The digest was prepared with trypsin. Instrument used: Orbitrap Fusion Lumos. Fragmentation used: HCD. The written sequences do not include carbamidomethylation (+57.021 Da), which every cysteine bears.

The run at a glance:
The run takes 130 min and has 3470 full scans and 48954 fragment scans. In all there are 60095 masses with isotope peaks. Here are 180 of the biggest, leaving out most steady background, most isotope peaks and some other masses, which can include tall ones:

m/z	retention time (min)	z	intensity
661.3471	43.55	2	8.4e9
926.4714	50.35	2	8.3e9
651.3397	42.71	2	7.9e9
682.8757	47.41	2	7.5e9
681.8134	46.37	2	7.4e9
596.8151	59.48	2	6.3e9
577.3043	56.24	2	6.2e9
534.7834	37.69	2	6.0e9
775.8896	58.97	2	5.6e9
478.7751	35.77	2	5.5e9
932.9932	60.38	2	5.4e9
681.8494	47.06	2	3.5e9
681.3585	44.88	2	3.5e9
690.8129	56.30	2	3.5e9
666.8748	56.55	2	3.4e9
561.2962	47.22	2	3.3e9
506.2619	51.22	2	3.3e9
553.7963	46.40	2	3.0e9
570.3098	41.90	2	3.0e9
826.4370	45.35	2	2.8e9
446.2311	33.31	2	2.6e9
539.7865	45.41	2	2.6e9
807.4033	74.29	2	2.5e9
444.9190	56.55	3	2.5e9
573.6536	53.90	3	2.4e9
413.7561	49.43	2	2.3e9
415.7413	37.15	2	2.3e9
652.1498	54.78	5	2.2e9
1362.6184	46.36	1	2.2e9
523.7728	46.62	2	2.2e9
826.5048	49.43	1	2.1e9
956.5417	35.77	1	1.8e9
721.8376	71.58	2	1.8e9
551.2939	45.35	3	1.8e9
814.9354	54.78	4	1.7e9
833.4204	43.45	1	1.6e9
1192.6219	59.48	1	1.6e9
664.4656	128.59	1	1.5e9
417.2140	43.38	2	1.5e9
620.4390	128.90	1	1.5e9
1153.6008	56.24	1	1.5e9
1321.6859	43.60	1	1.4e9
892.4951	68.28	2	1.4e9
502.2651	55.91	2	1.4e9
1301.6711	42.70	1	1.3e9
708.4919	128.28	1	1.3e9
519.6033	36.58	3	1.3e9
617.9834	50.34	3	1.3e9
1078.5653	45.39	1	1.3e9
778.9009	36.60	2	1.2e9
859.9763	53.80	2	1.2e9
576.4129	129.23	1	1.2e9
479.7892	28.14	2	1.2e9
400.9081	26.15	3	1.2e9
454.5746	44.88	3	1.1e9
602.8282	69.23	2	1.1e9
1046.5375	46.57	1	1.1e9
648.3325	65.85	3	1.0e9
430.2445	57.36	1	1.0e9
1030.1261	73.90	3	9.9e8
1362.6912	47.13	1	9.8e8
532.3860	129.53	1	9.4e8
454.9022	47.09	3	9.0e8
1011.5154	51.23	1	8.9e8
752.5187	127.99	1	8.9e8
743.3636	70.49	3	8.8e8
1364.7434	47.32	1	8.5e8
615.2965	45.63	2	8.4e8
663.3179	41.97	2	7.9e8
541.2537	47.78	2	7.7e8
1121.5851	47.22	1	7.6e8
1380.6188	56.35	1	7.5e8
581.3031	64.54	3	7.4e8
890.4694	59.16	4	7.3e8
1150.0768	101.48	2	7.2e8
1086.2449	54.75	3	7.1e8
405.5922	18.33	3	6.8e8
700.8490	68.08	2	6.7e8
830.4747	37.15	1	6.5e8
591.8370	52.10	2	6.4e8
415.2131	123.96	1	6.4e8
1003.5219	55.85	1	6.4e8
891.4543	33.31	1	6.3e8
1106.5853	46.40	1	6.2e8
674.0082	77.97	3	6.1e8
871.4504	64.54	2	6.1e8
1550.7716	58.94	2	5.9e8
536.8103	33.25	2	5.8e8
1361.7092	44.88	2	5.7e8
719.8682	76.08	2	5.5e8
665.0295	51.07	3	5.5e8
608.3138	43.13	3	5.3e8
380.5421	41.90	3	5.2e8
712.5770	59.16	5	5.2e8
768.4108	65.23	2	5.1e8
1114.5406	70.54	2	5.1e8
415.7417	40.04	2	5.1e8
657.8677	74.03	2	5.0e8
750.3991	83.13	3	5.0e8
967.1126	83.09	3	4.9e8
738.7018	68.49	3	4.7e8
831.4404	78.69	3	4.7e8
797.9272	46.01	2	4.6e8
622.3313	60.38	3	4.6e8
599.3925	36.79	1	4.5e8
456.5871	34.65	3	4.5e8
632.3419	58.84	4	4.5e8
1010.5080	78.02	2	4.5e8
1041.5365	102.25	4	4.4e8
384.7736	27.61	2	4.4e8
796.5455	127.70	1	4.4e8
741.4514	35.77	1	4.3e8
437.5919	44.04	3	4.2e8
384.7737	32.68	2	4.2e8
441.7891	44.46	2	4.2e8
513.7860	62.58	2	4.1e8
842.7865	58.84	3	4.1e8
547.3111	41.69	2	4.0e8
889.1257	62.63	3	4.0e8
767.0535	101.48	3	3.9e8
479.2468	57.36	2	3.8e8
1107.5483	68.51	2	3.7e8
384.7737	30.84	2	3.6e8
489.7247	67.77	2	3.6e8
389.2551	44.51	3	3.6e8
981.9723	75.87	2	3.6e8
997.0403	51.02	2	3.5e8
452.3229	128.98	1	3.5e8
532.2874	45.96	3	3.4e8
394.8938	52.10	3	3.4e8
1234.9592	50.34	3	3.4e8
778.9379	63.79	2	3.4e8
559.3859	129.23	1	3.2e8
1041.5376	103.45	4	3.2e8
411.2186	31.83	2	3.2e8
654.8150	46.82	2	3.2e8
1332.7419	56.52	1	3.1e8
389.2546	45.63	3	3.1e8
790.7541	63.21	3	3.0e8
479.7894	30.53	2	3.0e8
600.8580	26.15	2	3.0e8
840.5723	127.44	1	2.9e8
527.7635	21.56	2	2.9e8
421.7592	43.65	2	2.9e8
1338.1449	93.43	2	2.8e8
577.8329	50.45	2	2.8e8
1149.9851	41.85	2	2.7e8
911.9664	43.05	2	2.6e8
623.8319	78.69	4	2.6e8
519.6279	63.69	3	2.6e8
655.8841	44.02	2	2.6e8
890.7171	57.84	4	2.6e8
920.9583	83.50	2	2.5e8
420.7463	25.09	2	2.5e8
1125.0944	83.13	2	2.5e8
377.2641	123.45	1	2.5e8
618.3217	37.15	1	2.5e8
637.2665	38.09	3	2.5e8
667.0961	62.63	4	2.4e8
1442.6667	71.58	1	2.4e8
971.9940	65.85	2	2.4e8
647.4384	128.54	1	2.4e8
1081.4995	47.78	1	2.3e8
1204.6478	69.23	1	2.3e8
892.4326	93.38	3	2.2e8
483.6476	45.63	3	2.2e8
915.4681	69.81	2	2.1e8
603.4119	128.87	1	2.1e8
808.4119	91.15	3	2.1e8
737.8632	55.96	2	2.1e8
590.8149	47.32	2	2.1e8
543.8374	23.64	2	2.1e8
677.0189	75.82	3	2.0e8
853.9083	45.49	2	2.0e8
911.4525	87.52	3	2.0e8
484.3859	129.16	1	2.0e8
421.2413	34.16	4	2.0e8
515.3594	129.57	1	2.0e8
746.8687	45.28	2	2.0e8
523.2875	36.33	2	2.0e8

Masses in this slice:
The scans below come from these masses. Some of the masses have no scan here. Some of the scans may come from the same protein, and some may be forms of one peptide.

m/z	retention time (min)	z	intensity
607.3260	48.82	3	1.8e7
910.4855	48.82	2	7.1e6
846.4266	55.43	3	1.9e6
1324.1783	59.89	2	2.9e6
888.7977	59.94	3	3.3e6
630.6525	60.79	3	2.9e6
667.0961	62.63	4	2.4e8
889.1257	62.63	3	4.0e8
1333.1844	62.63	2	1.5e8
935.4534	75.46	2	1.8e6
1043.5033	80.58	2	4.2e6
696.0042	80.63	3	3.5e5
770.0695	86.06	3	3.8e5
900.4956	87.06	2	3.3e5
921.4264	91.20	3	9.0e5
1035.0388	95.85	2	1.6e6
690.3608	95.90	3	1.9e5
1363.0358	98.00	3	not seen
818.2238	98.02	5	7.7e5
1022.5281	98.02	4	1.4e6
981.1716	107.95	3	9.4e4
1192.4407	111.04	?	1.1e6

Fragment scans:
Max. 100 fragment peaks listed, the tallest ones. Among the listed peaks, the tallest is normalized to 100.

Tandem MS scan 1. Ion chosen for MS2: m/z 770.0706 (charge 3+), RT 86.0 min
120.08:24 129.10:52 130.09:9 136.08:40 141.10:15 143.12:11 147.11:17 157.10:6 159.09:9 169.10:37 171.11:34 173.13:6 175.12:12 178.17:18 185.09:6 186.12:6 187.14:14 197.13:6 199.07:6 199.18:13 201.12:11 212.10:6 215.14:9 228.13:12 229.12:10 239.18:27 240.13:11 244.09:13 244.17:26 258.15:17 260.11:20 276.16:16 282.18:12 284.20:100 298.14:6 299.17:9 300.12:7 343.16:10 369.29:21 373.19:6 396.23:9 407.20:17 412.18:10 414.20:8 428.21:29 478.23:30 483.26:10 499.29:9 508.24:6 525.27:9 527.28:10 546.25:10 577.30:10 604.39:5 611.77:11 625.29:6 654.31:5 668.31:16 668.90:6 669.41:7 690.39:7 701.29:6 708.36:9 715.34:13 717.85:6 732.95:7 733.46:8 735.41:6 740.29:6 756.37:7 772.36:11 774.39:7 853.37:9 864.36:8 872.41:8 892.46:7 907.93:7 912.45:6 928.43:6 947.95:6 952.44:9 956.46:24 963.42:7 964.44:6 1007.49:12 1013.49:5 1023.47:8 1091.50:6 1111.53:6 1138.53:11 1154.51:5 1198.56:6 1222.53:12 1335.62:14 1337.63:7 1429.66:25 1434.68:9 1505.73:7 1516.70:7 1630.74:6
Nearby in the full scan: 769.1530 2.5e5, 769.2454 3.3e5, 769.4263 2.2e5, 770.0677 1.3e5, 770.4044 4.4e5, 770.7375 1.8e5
Proposed sequence: IGLIPAINSPGHMDAMLVAMEK
Assignment confidence: almost certain, 99%
Fragment annotation:
b3	284.20
y1-H2O	129.10
b2	171.11
y4	478.23
y13	1429.66
y18++	956.46
y3	407.20
y1	147.11
y2-H2O	258.15
y2	276.16
y13++	715.34
y9	1007.49
int(IPA)	282.18
a2	143.12
y10	1138.53
int(PAINS)	483.26
y5	577.30
int(PAIN)	396.23
int(AIN)	299.17
y1-NH3	130.09
y16++	872.41
y8	892.46
y14	1516.70
y6	690.39
y17++	907.93
y15	1630.74
y18-NH3++	947.95

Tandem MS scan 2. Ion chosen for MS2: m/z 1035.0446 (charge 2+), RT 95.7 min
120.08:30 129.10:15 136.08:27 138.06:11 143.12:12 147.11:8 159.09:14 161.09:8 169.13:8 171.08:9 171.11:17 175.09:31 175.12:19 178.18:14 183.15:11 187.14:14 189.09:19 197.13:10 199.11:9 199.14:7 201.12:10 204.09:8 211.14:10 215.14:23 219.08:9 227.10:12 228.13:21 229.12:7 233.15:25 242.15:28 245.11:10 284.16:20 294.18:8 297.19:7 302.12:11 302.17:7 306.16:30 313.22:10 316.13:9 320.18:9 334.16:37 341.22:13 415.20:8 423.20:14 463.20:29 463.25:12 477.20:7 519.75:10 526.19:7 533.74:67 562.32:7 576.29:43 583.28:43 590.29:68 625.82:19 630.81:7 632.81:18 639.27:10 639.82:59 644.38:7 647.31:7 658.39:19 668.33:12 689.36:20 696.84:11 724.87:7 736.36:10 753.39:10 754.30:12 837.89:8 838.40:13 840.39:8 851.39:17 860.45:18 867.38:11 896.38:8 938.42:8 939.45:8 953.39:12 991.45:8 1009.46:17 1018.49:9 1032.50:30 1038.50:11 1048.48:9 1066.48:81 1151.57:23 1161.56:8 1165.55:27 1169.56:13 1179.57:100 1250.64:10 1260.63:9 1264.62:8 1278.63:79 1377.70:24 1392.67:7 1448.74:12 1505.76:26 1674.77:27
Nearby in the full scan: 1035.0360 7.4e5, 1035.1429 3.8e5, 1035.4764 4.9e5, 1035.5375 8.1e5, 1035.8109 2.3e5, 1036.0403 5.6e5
Proposed sequence: LPETGTHDSAGLVVAGLMSTL
Assignment confidence: almost certain, 99%
Fragment annotation:
b12	1179.57
b11	1066.48
b13	1278.63
b12++	590.29
b11++	533.74
b13++	639.82
int(AGL)	242.15
b16	1505.76
y2	233.15
b14	1377.70
a12	1151.57
y2-H2O	215.14
int(VAG)	228.13
b14++	689.36
int(ST)	189.09
b10	1009.46
int(GL)	171.11
b8	851.39
int(AGLV)	341.22
int(PE)	227.10
b15	1448.74
int(GL-CO)	143.12
a2	183.15
b16++	753.39
b7	736.36
b2	211.14
a13	1250.64
b13-H2O	1260.63
int(ST-H2O)	171.08
int(PE-CO)	199.11
int(MS)	219.08
y3	320.18
b11-H2O	1048.48
b9	938.42
b12-H2O	1161.56
int(ST-CO)	161.09
b10-H2O	991.45
b15++	724.87
int(VV)	199.14
b13-H2O++	630.81
y3-H2O	302.17

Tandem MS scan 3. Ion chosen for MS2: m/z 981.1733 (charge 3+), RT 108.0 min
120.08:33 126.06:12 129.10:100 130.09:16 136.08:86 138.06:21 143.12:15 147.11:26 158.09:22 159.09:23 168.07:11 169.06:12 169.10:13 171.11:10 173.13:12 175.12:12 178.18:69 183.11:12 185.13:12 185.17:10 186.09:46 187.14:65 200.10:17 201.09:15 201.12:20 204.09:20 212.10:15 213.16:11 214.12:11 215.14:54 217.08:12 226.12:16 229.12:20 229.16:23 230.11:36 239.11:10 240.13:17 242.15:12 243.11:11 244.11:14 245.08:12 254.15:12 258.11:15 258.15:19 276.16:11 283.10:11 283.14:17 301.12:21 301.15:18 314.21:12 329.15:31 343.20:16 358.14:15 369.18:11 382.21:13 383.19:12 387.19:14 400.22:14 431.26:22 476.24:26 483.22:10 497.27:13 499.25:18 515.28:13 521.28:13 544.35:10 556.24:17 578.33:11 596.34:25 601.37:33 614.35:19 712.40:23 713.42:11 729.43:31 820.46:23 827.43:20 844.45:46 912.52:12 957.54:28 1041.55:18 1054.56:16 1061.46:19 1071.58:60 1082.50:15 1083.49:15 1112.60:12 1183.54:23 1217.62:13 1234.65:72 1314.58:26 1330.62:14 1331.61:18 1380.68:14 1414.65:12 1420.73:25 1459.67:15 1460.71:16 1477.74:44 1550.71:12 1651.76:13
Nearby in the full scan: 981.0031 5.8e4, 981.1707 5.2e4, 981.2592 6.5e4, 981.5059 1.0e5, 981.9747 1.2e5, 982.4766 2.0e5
Proposed sequence: TLVNSVVAQEAVTQIVEVGTM[Oxidation]VTHVGDE
Assignment confidence: highly likely, 90%
Fragment annotation:
a2	187.14
b2	215.14
y6++	329.15
y27++	1420.73
b6-H2O	596.34
y10	1061.46
b6	614.35
b10	1041.55
y5	556.24
b5-H2O	497.27
b5	515.28
b11	1112.60
b3	314.21
b9	912.52
y2-H2O	245.08
b7	713.42

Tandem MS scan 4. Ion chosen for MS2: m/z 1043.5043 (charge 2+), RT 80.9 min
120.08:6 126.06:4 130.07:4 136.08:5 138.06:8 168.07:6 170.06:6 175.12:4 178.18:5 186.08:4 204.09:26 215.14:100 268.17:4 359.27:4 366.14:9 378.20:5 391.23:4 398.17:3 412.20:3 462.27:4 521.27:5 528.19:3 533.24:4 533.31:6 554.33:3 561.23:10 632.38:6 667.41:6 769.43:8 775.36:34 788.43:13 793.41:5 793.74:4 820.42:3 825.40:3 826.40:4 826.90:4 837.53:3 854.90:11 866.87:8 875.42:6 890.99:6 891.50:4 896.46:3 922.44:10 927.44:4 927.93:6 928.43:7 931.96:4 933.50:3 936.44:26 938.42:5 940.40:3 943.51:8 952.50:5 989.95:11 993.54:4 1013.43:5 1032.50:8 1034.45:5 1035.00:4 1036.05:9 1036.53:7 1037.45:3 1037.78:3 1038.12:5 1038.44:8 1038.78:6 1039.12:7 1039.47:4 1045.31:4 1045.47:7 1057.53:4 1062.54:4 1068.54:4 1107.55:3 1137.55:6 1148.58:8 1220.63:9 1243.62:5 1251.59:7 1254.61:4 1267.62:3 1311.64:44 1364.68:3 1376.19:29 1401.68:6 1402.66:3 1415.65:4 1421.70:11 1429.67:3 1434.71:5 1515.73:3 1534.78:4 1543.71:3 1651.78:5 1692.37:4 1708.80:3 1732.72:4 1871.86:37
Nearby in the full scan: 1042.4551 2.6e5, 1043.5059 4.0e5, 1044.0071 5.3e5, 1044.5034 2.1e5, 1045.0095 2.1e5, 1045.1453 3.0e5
Proposed sequence: GWSVLQADKYYPNEGYPV
Assignment confidence: highly likely, 85%
Fragment annotation:
y2	215.14
b11	1311.64
b16	1871.86
y7	775.36
b16++	936.44
b15++	854.90
int(PNEGY)	561.23
b10	1148.58
b16-NH3++ isotope	928.43
b16-NH3++	927.93
y3	378.20
Imm-Y	136.08
b14	1651.78
y12	1415.65
b16-H2O++	927.44
b14++ isotope	826.90
prec-NH3++	1035.00
b14++	826.40
b4-H2O	412.20
int(PNEG)	398.17
y13	1543.71
b15	1708.80

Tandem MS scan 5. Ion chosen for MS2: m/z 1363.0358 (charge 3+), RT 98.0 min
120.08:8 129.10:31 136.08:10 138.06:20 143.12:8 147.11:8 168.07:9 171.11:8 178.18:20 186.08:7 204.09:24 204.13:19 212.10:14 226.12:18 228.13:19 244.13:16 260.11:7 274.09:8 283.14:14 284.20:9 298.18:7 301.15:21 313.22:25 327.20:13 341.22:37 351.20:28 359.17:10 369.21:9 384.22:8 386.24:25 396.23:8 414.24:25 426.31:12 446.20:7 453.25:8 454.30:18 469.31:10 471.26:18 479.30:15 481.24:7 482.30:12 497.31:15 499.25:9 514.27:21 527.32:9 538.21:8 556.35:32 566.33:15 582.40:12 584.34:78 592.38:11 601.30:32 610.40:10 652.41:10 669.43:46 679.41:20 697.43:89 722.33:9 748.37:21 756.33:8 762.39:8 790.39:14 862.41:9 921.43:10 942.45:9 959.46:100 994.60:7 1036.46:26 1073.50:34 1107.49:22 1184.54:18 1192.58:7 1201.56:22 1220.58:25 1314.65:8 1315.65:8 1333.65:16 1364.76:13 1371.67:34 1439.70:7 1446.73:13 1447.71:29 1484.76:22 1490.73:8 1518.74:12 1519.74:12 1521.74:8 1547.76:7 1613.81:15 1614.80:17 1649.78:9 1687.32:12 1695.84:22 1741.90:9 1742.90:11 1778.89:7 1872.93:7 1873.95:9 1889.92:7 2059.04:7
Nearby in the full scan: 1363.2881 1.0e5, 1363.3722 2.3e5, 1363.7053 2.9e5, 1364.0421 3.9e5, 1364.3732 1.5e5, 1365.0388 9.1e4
Proposed sequence: DKGIGLIPTVNSPGHMDAILNAMKELGIQNPNFSYFGK
Assignment confidence: almost certain, 99%
Fragment annotation:
y8	959.46
b7	697.43
b6	584.34
a7	669.43
int(ILN)	341.22
y12	1371.67
y9	1073.50
y5	601.30
a6	556.35
y1-H2O	129.10
y3	351.20
b4	414.24
a4	386.24
y13	1484.76
y31++	1695.84
y10	1201.56
y6	748.37
y4	514.27
b3	301.15
b7-H2O	679.41
y2	204.13
int(LN)	228.13
y10-NH3	1184.54
b2-H2O	226.12
b5	471.26
y14 isotope	1614.80
b2	244.13
y14	1613.81
b6-H2O	566.33
int(NP)	212.10
b3-H2O	283.14
y26++	1446.73
y31-NH3++	1687.32
y15 isotope	1742.90
int(PNF)	359.17
Imm-Y	136.08
int(IGL)	284.20
y15	1741.90
y8-NH3	942.45
y7	862.41
y16 isotope	1873.95
int(PTVNS)	499.25
y11	1314.65
y11 isotope	1315.65
y1	147.11
b4-H2O	396.23
int(GI-CO)	143.12
int(PGHMD)	538.21
b5-H2O	453.25
int(GI)	171.11
int(PNFSYF)	756.33
Imm-F	120.08
int(PTV)	298.18
y16	1872.93
int(PNFS)	446.20
b10	994.60

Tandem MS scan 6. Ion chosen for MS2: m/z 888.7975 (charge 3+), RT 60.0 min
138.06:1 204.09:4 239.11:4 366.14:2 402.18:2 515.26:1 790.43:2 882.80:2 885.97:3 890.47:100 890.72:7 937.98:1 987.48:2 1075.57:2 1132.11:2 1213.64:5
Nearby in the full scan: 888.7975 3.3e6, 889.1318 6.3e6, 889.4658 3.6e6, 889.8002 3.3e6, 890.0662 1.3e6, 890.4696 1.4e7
Proposed sequence: THYISVLTENGKTTETVLDSQVTK
Assignment confidence: about even, 60%
Fragment annotation:
y22++	1213.64
b2	239.11
prec-H2O+++	882.80
y21++	1132.11
y20++	1075.57
y7	790.43
b3	402.18
b17++	937.98
b4	515.26

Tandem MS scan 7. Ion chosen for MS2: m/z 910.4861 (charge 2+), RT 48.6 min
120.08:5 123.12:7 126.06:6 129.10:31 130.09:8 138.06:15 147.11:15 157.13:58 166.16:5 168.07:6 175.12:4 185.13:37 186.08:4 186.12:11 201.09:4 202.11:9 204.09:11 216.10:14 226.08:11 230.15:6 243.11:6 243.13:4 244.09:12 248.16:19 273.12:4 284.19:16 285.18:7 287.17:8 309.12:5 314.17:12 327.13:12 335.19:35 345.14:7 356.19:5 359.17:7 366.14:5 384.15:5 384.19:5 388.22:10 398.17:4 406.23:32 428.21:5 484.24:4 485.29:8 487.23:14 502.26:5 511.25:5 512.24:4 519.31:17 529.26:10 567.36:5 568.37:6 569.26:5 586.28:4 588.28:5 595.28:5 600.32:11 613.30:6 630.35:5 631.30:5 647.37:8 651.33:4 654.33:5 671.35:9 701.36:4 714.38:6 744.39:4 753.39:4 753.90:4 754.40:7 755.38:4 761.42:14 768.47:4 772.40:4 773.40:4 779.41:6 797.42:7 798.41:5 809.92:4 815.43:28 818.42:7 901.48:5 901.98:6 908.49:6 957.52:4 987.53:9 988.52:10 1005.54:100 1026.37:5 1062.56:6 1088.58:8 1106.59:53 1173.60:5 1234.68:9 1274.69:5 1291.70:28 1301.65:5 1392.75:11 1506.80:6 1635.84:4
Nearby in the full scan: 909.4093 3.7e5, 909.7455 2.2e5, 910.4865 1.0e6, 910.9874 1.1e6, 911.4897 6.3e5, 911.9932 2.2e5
Proposed sequence: AIENTGKTPFNQLASTK
Assignment confidence: almost certain, 99%
Fragment annotation:
y9	1005.54
a2	157.13
y10	1106.59
b2	185.13
y3	335.19
y4	406.23
y1-H2O	129.10
y12	1291.70
b8	815.43
y2	248.16
y5	519.31
y1	147.11
int(NT)	216.10
int(PFNQ)	487.23
y7	761.42
b3	314.17
int(ENT-H2O)	327.13
int(EN)	244.09
y13	1392.75
int(GK)	186.12
int(EN-H2O)	226.08
int(PFNQL)	600.32
b5	529.26
y4-H2O	388.22
y9-NH3	988.52
y11	1234.68
int(PFNQLA)	671.35
y9-H2O	987.53
int(TGK)	287.17
y10-H2O	1088.58
y1-NH3	130.09
y6	647.37
b8-H2O	797.42
int(PFN)	359.17
int(ENT)	345.14
y14++ isotope	754.40
y15++	818.42
int(NQ)	243.11
b7	714.38
y8	908.49
prec-NH3++	901.98
y14	1506.80
y2-H2O	230.15
b6-NH3	569.26
b11	1173.60
int(NQL)	356.19
b5-H2O	511.25
y6-NH3	630.35
b4	428.21
b12	1301.65
prec-H2O++	901.48
y12-NH3	1274.69
Imm-F	120.08
y14++	753.90
y15	1635.84
b6	586.28
b12++	651.33
y7-NH3	744.39
y15-NH3++	809.92
int(NTG)	273.12
int(IE)	243.13

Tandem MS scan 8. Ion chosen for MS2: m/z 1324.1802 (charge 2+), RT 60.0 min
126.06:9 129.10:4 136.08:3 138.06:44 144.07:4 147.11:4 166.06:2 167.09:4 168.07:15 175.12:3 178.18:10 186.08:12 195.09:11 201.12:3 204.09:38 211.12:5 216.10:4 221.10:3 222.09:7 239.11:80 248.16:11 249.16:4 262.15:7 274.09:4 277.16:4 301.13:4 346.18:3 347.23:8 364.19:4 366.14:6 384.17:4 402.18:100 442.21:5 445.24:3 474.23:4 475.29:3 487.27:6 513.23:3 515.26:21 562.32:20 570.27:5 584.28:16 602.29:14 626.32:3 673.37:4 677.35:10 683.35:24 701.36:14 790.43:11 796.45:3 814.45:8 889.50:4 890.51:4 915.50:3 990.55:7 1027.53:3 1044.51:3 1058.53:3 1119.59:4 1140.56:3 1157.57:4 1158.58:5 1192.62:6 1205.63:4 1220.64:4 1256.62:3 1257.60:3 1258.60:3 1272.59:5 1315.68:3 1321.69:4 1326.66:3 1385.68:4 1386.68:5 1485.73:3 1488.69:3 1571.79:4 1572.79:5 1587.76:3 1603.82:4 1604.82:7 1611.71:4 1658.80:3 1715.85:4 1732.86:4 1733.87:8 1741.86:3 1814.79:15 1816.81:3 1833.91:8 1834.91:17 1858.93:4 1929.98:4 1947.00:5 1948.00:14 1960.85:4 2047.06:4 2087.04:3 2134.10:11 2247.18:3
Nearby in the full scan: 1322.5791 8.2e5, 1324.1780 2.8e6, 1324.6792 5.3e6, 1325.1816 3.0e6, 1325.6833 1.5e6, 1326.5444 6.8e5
Proposed sequence: unassigned

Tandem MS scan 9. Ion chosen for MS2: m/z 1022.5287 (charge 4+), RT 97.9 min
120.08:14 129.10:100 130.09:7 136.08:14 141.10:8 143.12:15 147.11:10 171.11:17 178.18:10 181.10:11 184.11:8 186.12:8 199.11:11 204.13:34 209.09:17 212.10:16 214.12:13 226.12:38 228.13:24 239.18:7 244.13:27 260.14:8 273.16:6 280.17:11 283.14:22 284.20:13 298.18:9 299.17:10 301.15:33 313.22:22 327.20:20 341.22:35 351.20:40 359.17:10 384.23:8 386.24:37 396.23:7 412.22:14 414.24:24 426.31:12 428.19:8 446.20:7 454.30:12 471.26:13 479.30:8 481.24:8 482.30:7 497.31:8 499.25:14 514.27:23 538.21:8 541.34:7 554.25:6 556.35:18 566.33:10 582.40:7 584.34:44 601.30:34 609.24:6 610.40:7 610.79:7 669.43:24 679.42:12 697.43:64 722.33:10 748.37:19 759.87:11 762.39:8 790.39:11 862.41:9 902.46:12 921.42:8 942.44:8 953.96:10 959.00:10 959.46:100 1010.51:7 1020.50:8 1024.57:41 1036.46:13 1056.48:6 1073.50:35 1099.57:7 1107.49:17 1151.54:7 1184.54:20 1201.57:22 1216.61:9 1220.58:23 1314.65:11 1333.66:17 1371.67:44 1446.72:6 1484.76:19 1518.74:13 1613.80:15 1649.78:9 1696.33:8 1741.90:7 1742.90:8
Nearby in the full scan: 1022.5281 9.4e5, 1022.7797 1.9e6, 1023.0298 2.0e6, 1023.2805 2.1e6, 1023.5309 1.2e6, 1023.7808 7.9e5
Same neutral mass as scan 5, in a different charge state and at about the same time. The peaks in common include that scan's y9, y10, y11, y12, y13, y14, y15 and y26++.
Proposed sequence: DKGIGLIPTVNSPGHMDAILNAMKELGIQNPNFSYFGK
Assignment confidence: almost certain, 99%
Fragment annotation:
y8	959.46
y1-H2O	129.10
b7	697.43
b6	584.34
y12	1371.67
y3	351.20
b2-H2O	226.12
a4	386.24
int(ILN)	341.22
y9	1073.50
y2	204.13
y5	601.30
b3	301.15
b2	244.13
b4	414.24
int(LN)	228.13
a7	669.43
y4	514.27
y10	1201.57
b3-H2O	283.14
y10-NH3	1184.54
y6	748.37
y13	1484.76
a6	556.35
int(GI)	171.11
int(NP)	212.10
y14	1613.80
int(GI-CO)	143.12
Imm-F	120.08
int(PTVNS)	499.25
int(PTVN)	412.22
Imm-Y	136.08
int(VN)	214.12
b5	471.26
int(IGL)	284.20
b18++	902.46
b7-H2O	679.42
b4-NH3++	199.11
y11	1314.65
int(PTV-H2O)	280.17
y1	147.11
int(PNF)	359.17
b19++	959.00
int(LNA)	299.17
b6-H2O	566.33
y7	862.41
int(PTV)	298.18
y2-H2O	186.12
int(NP-CO)	184.11
int(PGHMD)	538.21
y8-NH3	942.44
y15 isotope	1742.90
y18-H2O++	1020.50
int(MK)	260.14
y1-NH3	130.09
int(PNFS)	446.20
b4-H2O	396.23
y15	1741.90
b22-NH3++	1099.57
int(PGHMDA)	609.24
y9-NH3	1056.48
y26++	1446.72
a3	273.16

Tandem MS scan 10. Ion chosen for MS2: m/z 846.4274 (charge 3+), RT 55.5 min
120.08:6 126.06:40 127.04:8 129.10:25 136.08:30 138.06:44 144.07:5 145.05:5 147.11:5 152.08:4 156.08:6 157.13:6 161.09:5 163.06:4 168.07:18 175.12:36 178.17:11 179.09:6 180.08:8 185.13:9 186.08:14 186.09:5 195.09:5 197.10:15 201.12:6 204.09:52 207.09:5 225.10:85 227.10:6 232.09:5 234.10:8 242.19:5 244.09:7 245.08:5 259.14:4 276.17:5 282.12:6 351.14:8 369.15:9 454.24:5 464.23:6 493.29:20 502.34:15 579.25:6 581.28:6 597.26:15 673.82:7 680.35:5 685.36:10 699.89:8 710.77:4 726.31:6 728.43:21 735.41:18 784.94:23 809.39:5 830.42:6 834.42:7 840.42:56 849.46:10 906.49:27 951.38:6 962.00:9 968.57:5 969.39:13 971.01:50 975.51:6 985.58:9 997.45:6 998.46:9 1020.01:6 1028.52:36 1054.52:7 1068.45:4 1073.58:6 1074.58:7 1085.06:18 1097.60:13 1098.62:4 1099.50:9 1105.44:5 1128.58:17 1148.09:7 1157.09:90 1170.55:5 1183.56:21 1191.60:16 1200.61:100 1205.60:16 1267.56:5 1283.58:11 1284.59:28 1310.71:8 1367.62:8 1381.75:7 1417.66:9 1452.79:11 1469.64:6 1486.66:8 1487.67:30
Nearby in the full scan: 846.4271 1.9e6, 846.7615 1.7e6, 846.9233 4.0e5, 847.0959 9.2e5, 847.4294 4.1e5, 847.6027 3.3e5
Proposed sequence: HSGSLDENEVAANVETRPELITR
Assignment confidence: almost certain, 99%
Fragment annotation:
y22++	1200.61
y21++	1157.09
b2	225.10
prec-H2O+++	840.42
y17++	971.01
y18++	1028.52
y1	175.12
y16++	906.49
y14++	784.94
y6	728.43
y8++	493.29
y13++	735.41
y19++	1085.06
y20++	1128.58
y22-H2O++	1191.60
b6	597.26
y4	502.34
a2	197.10
y9-NH3	1097.60
b9	969.39
y13-NH3	1452.79
y15++	849.46
b4	369.15
y8	985.58
y17-H2O++	962.00
y11-NH3	1310.71
b4-H2O	351.14
y12++	699.89
y12-NH3	1381.75
y21-H2O++	1148.09
int(EN)	244.09
b5-H2O	464.23
int(PE)	227.10
b9-H2O	951.38
int(SL)	201.12
b6-H2O	579.25
b3	282.12
y18-NH3++	1020.01
b7	726.31
int(SGS)	232.09
int(DE)	245.08
y2	276.17
int(AN)	186.09
b2-H2O	207.09
y2-NH3	259.14
b10	1068.45

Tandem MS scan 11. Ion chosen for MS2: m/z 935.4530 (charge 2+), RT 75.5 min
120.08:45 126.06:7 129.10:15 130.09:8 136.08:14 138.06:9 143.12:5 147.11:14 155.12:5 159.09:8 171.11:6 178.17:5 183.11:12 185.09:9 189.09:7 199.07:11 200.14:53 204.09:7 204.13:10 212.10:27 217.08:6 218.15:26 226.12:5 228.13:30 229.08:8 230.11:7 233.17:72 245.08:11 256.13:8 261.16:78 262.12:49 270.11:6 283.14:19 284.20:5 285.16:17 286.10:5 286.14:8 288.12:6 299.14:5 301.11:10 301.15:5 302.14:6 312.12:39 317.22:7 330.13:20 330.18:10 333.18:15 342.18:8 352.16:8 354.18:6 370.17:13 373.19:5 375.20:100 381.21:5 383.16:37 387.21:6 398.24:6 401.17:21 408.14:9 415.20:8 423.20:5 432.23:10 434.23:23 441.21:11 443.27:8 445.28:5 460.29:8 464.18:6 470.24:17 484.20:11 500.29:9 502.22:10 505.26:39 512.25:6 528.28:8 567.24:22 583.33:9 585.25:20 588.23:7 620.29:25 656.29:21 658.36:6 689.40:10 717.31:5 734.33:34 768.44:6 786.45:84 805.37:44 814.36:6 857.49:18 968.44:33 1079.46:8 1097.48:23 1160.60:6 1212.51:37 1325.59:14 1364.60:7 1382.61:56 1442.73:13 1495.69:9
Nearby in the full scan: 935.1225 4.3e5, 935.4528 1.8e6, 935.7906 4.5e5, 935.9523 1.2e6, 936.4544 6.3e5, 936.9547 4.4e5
Proposed sequence: IFNIGLDEYANDATDAK
Assignment confidence: almost certain, 99%
Fragment annotation:
b3	375.20
b2	261.16
a2	233.17
y13	1382.61
y2-H2O	200.14
int(FN)	262.12
Imm-F	120.08
y8	805.37
y5	505.26
y11	1212.51
y7	734.33
y9	968.44
int(NI)	228.13
y2	218.15
y6	620.29
y10	1097.48
y4	434.23
int(NIG)	285.16
y3	333.18
y1-H2O	129.10
Imm-Y	136.08
y12	1325.59
y1	147.11
int(TD-H2O)	199.07
int(DE)	245.08
int(AND)	301.11
int(FNIG)	432.23
int(DEY)	408.14
y14	1495.69
b5-NH3	528.28
y10-H2O	1079.46
y1-NH3	130.09
int(GLD)	286.14
int(TD-CO)	189.09
y13-H2O	1364.60
int(DAT-H2O)	270.11
int(NIGL)	398.24
int(IG)	171.11
int(YAND)	464.18
int(DAT)	288.12
int(TD)	217.08
int(IG-CO)	143.12
y7-NH3	717.31
int(IGL)	284.20

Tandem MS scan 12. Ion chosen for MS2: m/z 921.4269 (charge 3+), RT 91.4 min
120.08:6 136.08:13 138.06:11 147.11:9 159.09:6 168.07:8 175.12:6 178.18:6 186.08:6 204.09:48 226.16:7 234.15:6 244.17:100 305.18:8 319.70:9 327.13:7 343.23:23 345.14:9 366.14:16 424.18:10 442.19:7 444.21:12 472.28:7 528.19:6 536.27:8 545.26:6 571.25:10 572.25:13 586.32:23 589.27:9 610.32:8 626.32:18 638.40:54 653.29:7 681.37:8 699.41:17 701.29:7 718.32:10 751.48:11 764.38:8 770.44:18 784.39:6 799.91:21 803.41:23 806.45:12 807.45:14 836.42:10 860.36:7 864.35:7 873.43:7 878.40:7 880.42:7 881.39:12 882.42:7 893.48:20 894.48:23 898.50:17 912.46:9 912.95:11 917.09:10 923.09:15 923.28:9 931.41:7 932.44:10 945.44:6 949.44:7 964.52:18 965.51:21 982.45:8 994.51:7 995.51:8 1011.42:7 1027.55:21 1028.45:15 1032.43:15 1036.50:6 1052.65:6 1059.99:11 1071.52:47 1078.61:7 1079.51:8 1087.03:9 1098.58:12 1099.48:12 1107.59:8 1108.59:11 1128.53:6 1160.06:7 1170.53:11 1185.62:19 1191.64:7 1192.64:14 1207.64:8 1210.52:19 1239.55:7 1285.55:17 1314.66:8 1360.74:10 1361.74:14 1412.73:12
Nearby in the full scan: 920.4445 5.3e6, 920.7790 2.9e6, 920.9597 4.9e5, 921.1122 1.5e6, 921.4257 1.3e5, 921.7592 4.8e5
Proposed sequence: FANANAEYFAADYESAEQALNEVPK
Assignment confidence: almost certain, 99%
Fragment annotation:
y2	244.17
y3	343.23
y5	586.32
y9	1027.55
y11	1185.62
y7	770.44
b12	1285.55
y8	898.50
y6	699.41
b9	1028.45
Imm-Y	136.08
b6-NH3	572.25
y10	1098.58
b11	1170.53
y17-H2O++	932.44
b7	718.32
y1	147.11
b6	589.27
y12	1314.66
b7-NH3	701.29
y4	472.28
b9-NH3	1011.42
y2-H2O	226.16
Imm-F	120.08

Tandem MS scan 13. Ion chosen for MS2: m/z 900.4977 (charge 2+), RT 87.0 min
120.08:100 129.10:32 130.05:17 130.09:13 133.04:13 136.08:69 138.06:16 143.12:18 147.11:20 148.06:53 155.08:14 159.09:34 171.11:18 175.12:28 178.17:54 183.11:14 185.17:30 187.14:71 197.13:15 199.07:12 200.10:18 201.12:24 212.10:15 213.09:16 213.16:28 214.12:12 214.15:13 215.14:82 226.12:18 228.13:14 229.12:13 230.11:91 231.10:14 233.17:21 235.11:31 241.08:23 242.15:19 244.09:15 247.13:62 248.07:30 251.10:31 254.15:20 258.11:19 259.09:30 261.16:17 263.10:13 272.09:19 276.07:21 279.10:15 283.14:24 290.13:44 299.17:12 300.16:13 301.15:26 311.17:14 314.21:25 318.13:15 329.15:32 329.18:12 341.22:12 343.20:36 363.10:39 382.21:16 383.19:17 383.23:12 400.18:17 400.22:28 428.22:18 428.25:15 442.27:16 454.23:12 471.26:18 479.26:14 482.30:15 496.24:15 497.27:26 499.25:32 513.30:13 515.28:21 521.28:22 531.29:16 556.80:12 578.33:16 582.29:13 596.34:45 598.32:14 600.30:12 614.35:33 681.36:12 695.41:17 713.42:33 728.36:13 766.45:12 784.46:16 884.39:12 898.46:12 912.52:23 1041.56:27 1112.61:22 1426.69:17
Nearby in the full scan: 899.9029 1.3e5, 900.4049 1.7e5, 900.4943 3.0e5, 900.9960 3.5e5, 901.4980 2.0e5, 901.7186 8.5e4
Relative to scan 3, this peptide measures about 1141.52 Da lighter. Recurring here: that scan's b2, b3, b5, b6, b7, b9, b10 and b11.
Proposed sequence: TLVNSVVAQEAVTQIVE
Assignment confidence: almost certain, 99%
Fragment annotation:
b2	215.14
a2	187.14
y2	247.13
y1	148.06
b6-H2O	596.34
int(TQI)	343.20
b7	713.42
b6	614.35
int(AQE)	329.15
int(VNSV)	400.22
b10	1041.56
b5-H2O	497.27
int(VNS)	301.15
b3	314.21
int(VNS-H2O)	283.14
b9	912.52
b11	1112.61
b5	515.28
int(VAQE)	428.22
y1-H2O	130.05
b7-H2O	695.41
int(AQEA)	400.18
int(VTQI)	442.27
b8	784.46
b2-H2O	197.13
b4	428.25
int(VTQ-H2O)	311.17
int(EAV)	300.16
y2-H2O	229.12
int(VAQ)	299.17
int(QIV)	341.22
int(VTQ)	329.18
b8-H2O	766.45

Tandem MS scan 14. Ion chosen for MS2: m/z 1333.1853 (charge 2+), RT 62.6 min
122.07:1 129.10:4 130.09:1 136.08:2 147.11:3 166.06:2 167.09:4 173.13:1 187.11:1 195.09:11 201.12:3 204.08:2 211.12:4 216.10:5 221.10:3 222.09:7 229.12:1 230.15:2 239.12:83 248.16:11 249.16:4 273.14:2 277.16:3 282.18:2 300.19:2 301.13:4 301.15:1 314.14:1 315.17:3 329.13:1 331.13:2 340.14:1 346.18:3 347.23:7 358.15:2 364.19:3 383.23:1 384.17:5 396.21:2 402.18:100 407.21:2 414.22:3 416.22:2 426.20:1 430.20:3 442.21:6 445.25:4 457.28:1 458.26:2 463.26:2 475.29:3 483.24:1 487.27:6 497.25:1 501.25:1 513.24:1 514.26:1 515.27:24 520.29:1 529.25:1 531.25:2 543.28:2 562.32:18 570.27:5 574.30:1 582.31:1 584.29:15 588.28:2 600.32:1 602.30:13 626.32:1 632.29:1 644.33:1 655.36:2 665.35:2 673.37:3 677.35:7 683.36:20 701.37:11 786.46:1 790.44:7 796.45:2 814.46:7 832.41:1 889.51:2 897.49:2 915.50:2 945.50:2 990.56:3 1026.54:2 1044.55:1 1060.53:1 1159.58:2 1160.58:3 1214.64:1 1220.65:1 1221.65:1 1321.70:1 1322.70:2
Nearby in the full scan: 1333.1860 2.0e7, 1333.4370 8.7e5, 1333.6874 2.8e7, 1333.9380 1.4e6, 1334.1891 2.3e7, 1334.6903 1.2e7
Proposed sequence: THYISVLTEN[Deamidated]GKTTETVLDSQVTK
Assignment confidence: highly likely, 90%
Fragment annotation:
b3	402.18
b2	239.12
b4	515.27
b6-H2O	683.36
y5	562.32
b5-H2O	584.29
b5	602.30
b6	701.37
y2	248.16
y3	347.23
y6	677.35
b7	814.46
y7	790.44
a4	487.27
b3-H2O	384.17
int(SQ)	216.10
int(HY)	301.13
int(YI-CO)	249.16
a2	211.12
y1-H2O	129.10
int(YIS)	364.19
int(YIS-H2O)	346.18
a6	673.37
y4	475.29
int(YI)	277.16
int(HYI)	414.22
int(IS)	201.12
b2-H2O	221.10
int(EN[Deamidated]GK)	430.20
y1	147.11
y9	990.56
int(SQV)	315.17
b8-H2O	897.49
y2-H2O	230.15
b7-H2O	796.45
int(ISV-H2O)	282.18
y8	889.51
b9-H2O	1026.54
b8	915.50
y4-NH3	458.26
y12 isotope	1322.70
int(HY-CO)	273.14
Imm-Y	136.08
int(ISV)	300.19
b10	1159.58
int(YISV)	463.26
int(SQVT)	416.22
int(DSQ)	331.13
b9	1044.55
a5	574.30
y12	1321.70
y4-H2O	457.28
y11 isotope	1221.65
int(SV)	187.11
int(IS-CO)	173.13
y1-NH3	130.09
b4-H2O	497.25
y11	1220.65
int(HYIS)	501.25
a7	786.46
int(LD)	229.12
int(N[Deamidated]GK)	301.15

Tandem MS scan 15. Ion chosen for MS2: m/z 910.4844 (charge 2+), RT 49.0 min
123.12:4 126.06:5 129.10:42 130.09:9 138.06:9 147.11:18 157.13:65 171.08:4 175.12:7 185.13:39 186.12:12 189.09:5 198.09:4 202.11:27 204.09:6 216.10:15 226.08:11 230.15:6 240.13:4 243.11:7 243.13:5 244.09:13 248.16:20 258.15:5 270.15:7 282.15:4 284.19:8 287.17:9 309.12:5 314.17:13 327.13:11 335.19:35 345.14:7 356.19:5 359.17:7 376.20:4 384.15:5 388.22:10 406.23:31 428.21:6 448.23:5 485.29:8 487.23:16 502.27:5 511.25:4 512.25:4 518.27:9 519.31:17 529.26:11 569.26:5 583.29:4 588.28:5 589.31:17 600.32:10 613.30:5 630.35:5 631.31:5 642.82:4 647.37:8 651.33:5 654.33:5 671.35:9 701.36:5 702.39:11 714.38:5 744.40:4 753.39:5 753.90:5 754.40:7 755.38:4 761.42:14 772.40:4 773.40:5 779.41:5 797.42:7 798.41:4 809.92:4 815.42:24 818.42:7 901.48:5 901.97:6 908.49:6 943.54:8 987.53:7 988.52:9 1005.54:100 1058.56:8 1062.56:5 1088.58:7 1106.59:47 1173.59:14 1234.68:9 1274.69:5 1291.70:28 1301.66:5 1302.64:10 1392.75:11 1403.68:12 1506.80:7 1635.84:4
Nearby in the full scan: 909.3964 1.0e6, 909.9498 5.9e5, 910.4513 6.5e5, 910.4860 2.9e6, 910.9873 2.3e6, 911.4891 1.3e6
Same precursor as scan 7 and at about the same time. Recurring here: that scan's y10, y11, y12, y13, y14, y14++, y15 and y15++.
Proposed sequence: AIENTGKTPFNQLASTK
Assignment confidence: almost certain, 99%
Fragment annotation:
y9	1005.54
a2	157.13
y10	1106.59
y1-H2O	129.10
b2	185.13
y3	335.19
y4	406.23
y12	1291.70
b8	815.42
y2	248.16
y1	147.11
y5	519.31
int(PFNQ)	487.23
int(NT)	216.10
y7	761.42
b11	1173.59
int(EN)	244.09
b3	314.17
int(GK)	186.12
int(EN-H2O)	226.08
int(ENT-H2O)	327.13
y13	1392.75
b5	529.26
int(PFNQL)	600.32
y4-H2O	388.22
y1-NH3	130.09
y9-NH3	988.52
int(TGK)	287.17
y11	1234.68
int(PFNQLA)	671.35
y6	647.37
y9-H2O	987.53
int(PFN)	359.17
int(ENT)	345.14
y15++	818.42
y10-H2O	1088.58
b8-H2O	797.42
y14++ isotope	754.40
y14	1506.80
int(NQ)	243.11
y8	908.49
prec-NH3++	901.97
b4	428.21
y2-H2O	230.15
int(ST)	189.09
b7	714.38
int(NQL)	356.19
y14++	753.90
b9-NH3++	448.23
b6-NH3	569.26
b12++	651.33
b12	1301.66
prec-H2O++	901.48
int(IE)	243.13
y6-NH3	630.35
y12-NH3	1274.69
int(NT-H2O)	198.09
int(ST-H2O)	171.08
b12-NH3++	642.82
b5-H2O	511.25
y7-NH3	744.40
y15	1635.84

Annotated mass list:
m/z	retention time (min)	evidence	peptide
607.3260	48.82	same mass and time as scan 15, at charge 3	AIENTGKTPFNQLASTK
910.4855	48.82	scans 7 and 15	AIENTGKTPFNQLASTK
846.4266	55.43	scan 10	HSGSLDENEVAANVETRPELITR
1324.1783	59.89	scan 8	unlabelled
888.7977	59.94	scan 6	THYISVLTENGKTTETVLDSQVTK (uncertain)
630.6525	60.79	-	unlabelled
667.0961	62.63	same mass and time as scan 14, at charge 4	THYISVLTEN[Deamidated]GKTTETVLDSQVTK
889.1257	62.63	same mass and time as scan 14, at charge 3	THYISVLTEN[Deamidated]GKTTETVLDSQVTK
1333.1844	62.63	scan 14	THYISVLTEN[Deamidated]GKTTETVLDSQVTK
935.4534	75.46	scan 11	IFNIGLDEYANDATDAK
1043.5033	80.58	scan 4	GWSVLQADKYYPNEGYPV
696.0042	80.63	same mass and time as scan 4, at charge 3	GWSVLQADKYYPNEGYPV
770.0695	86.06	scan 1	IGLIPAINSPGHMDAMLVAMEK
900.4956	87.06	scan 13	TLVNSVVAQEAVTQIVE
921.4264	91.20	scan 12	FANANAEYFAADYESAEQALNEVPK
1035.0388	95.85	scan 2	LPETGTHDSAGLVVAGLMSTL
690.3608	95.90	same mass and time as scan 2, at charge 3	LPETGTHDSAGLVVAGLMSTL
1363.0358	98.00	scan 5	DKGIGLIPTVNSPGHMDAILNAMKELGIQNPNFSYFGK
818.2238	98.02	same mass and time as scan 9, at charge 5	DKGIGLIPTVNSPGHMDAILNAMKELGIQNPNFSYFGK
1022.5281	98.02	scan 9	DKGIGLIPTVNSPGHMDAILNAMKELGIQNPNFSYFGK
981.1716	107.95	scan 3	TLVNSVVAQEAVTQIVEVGTM[Oxidation]VTHVGDE
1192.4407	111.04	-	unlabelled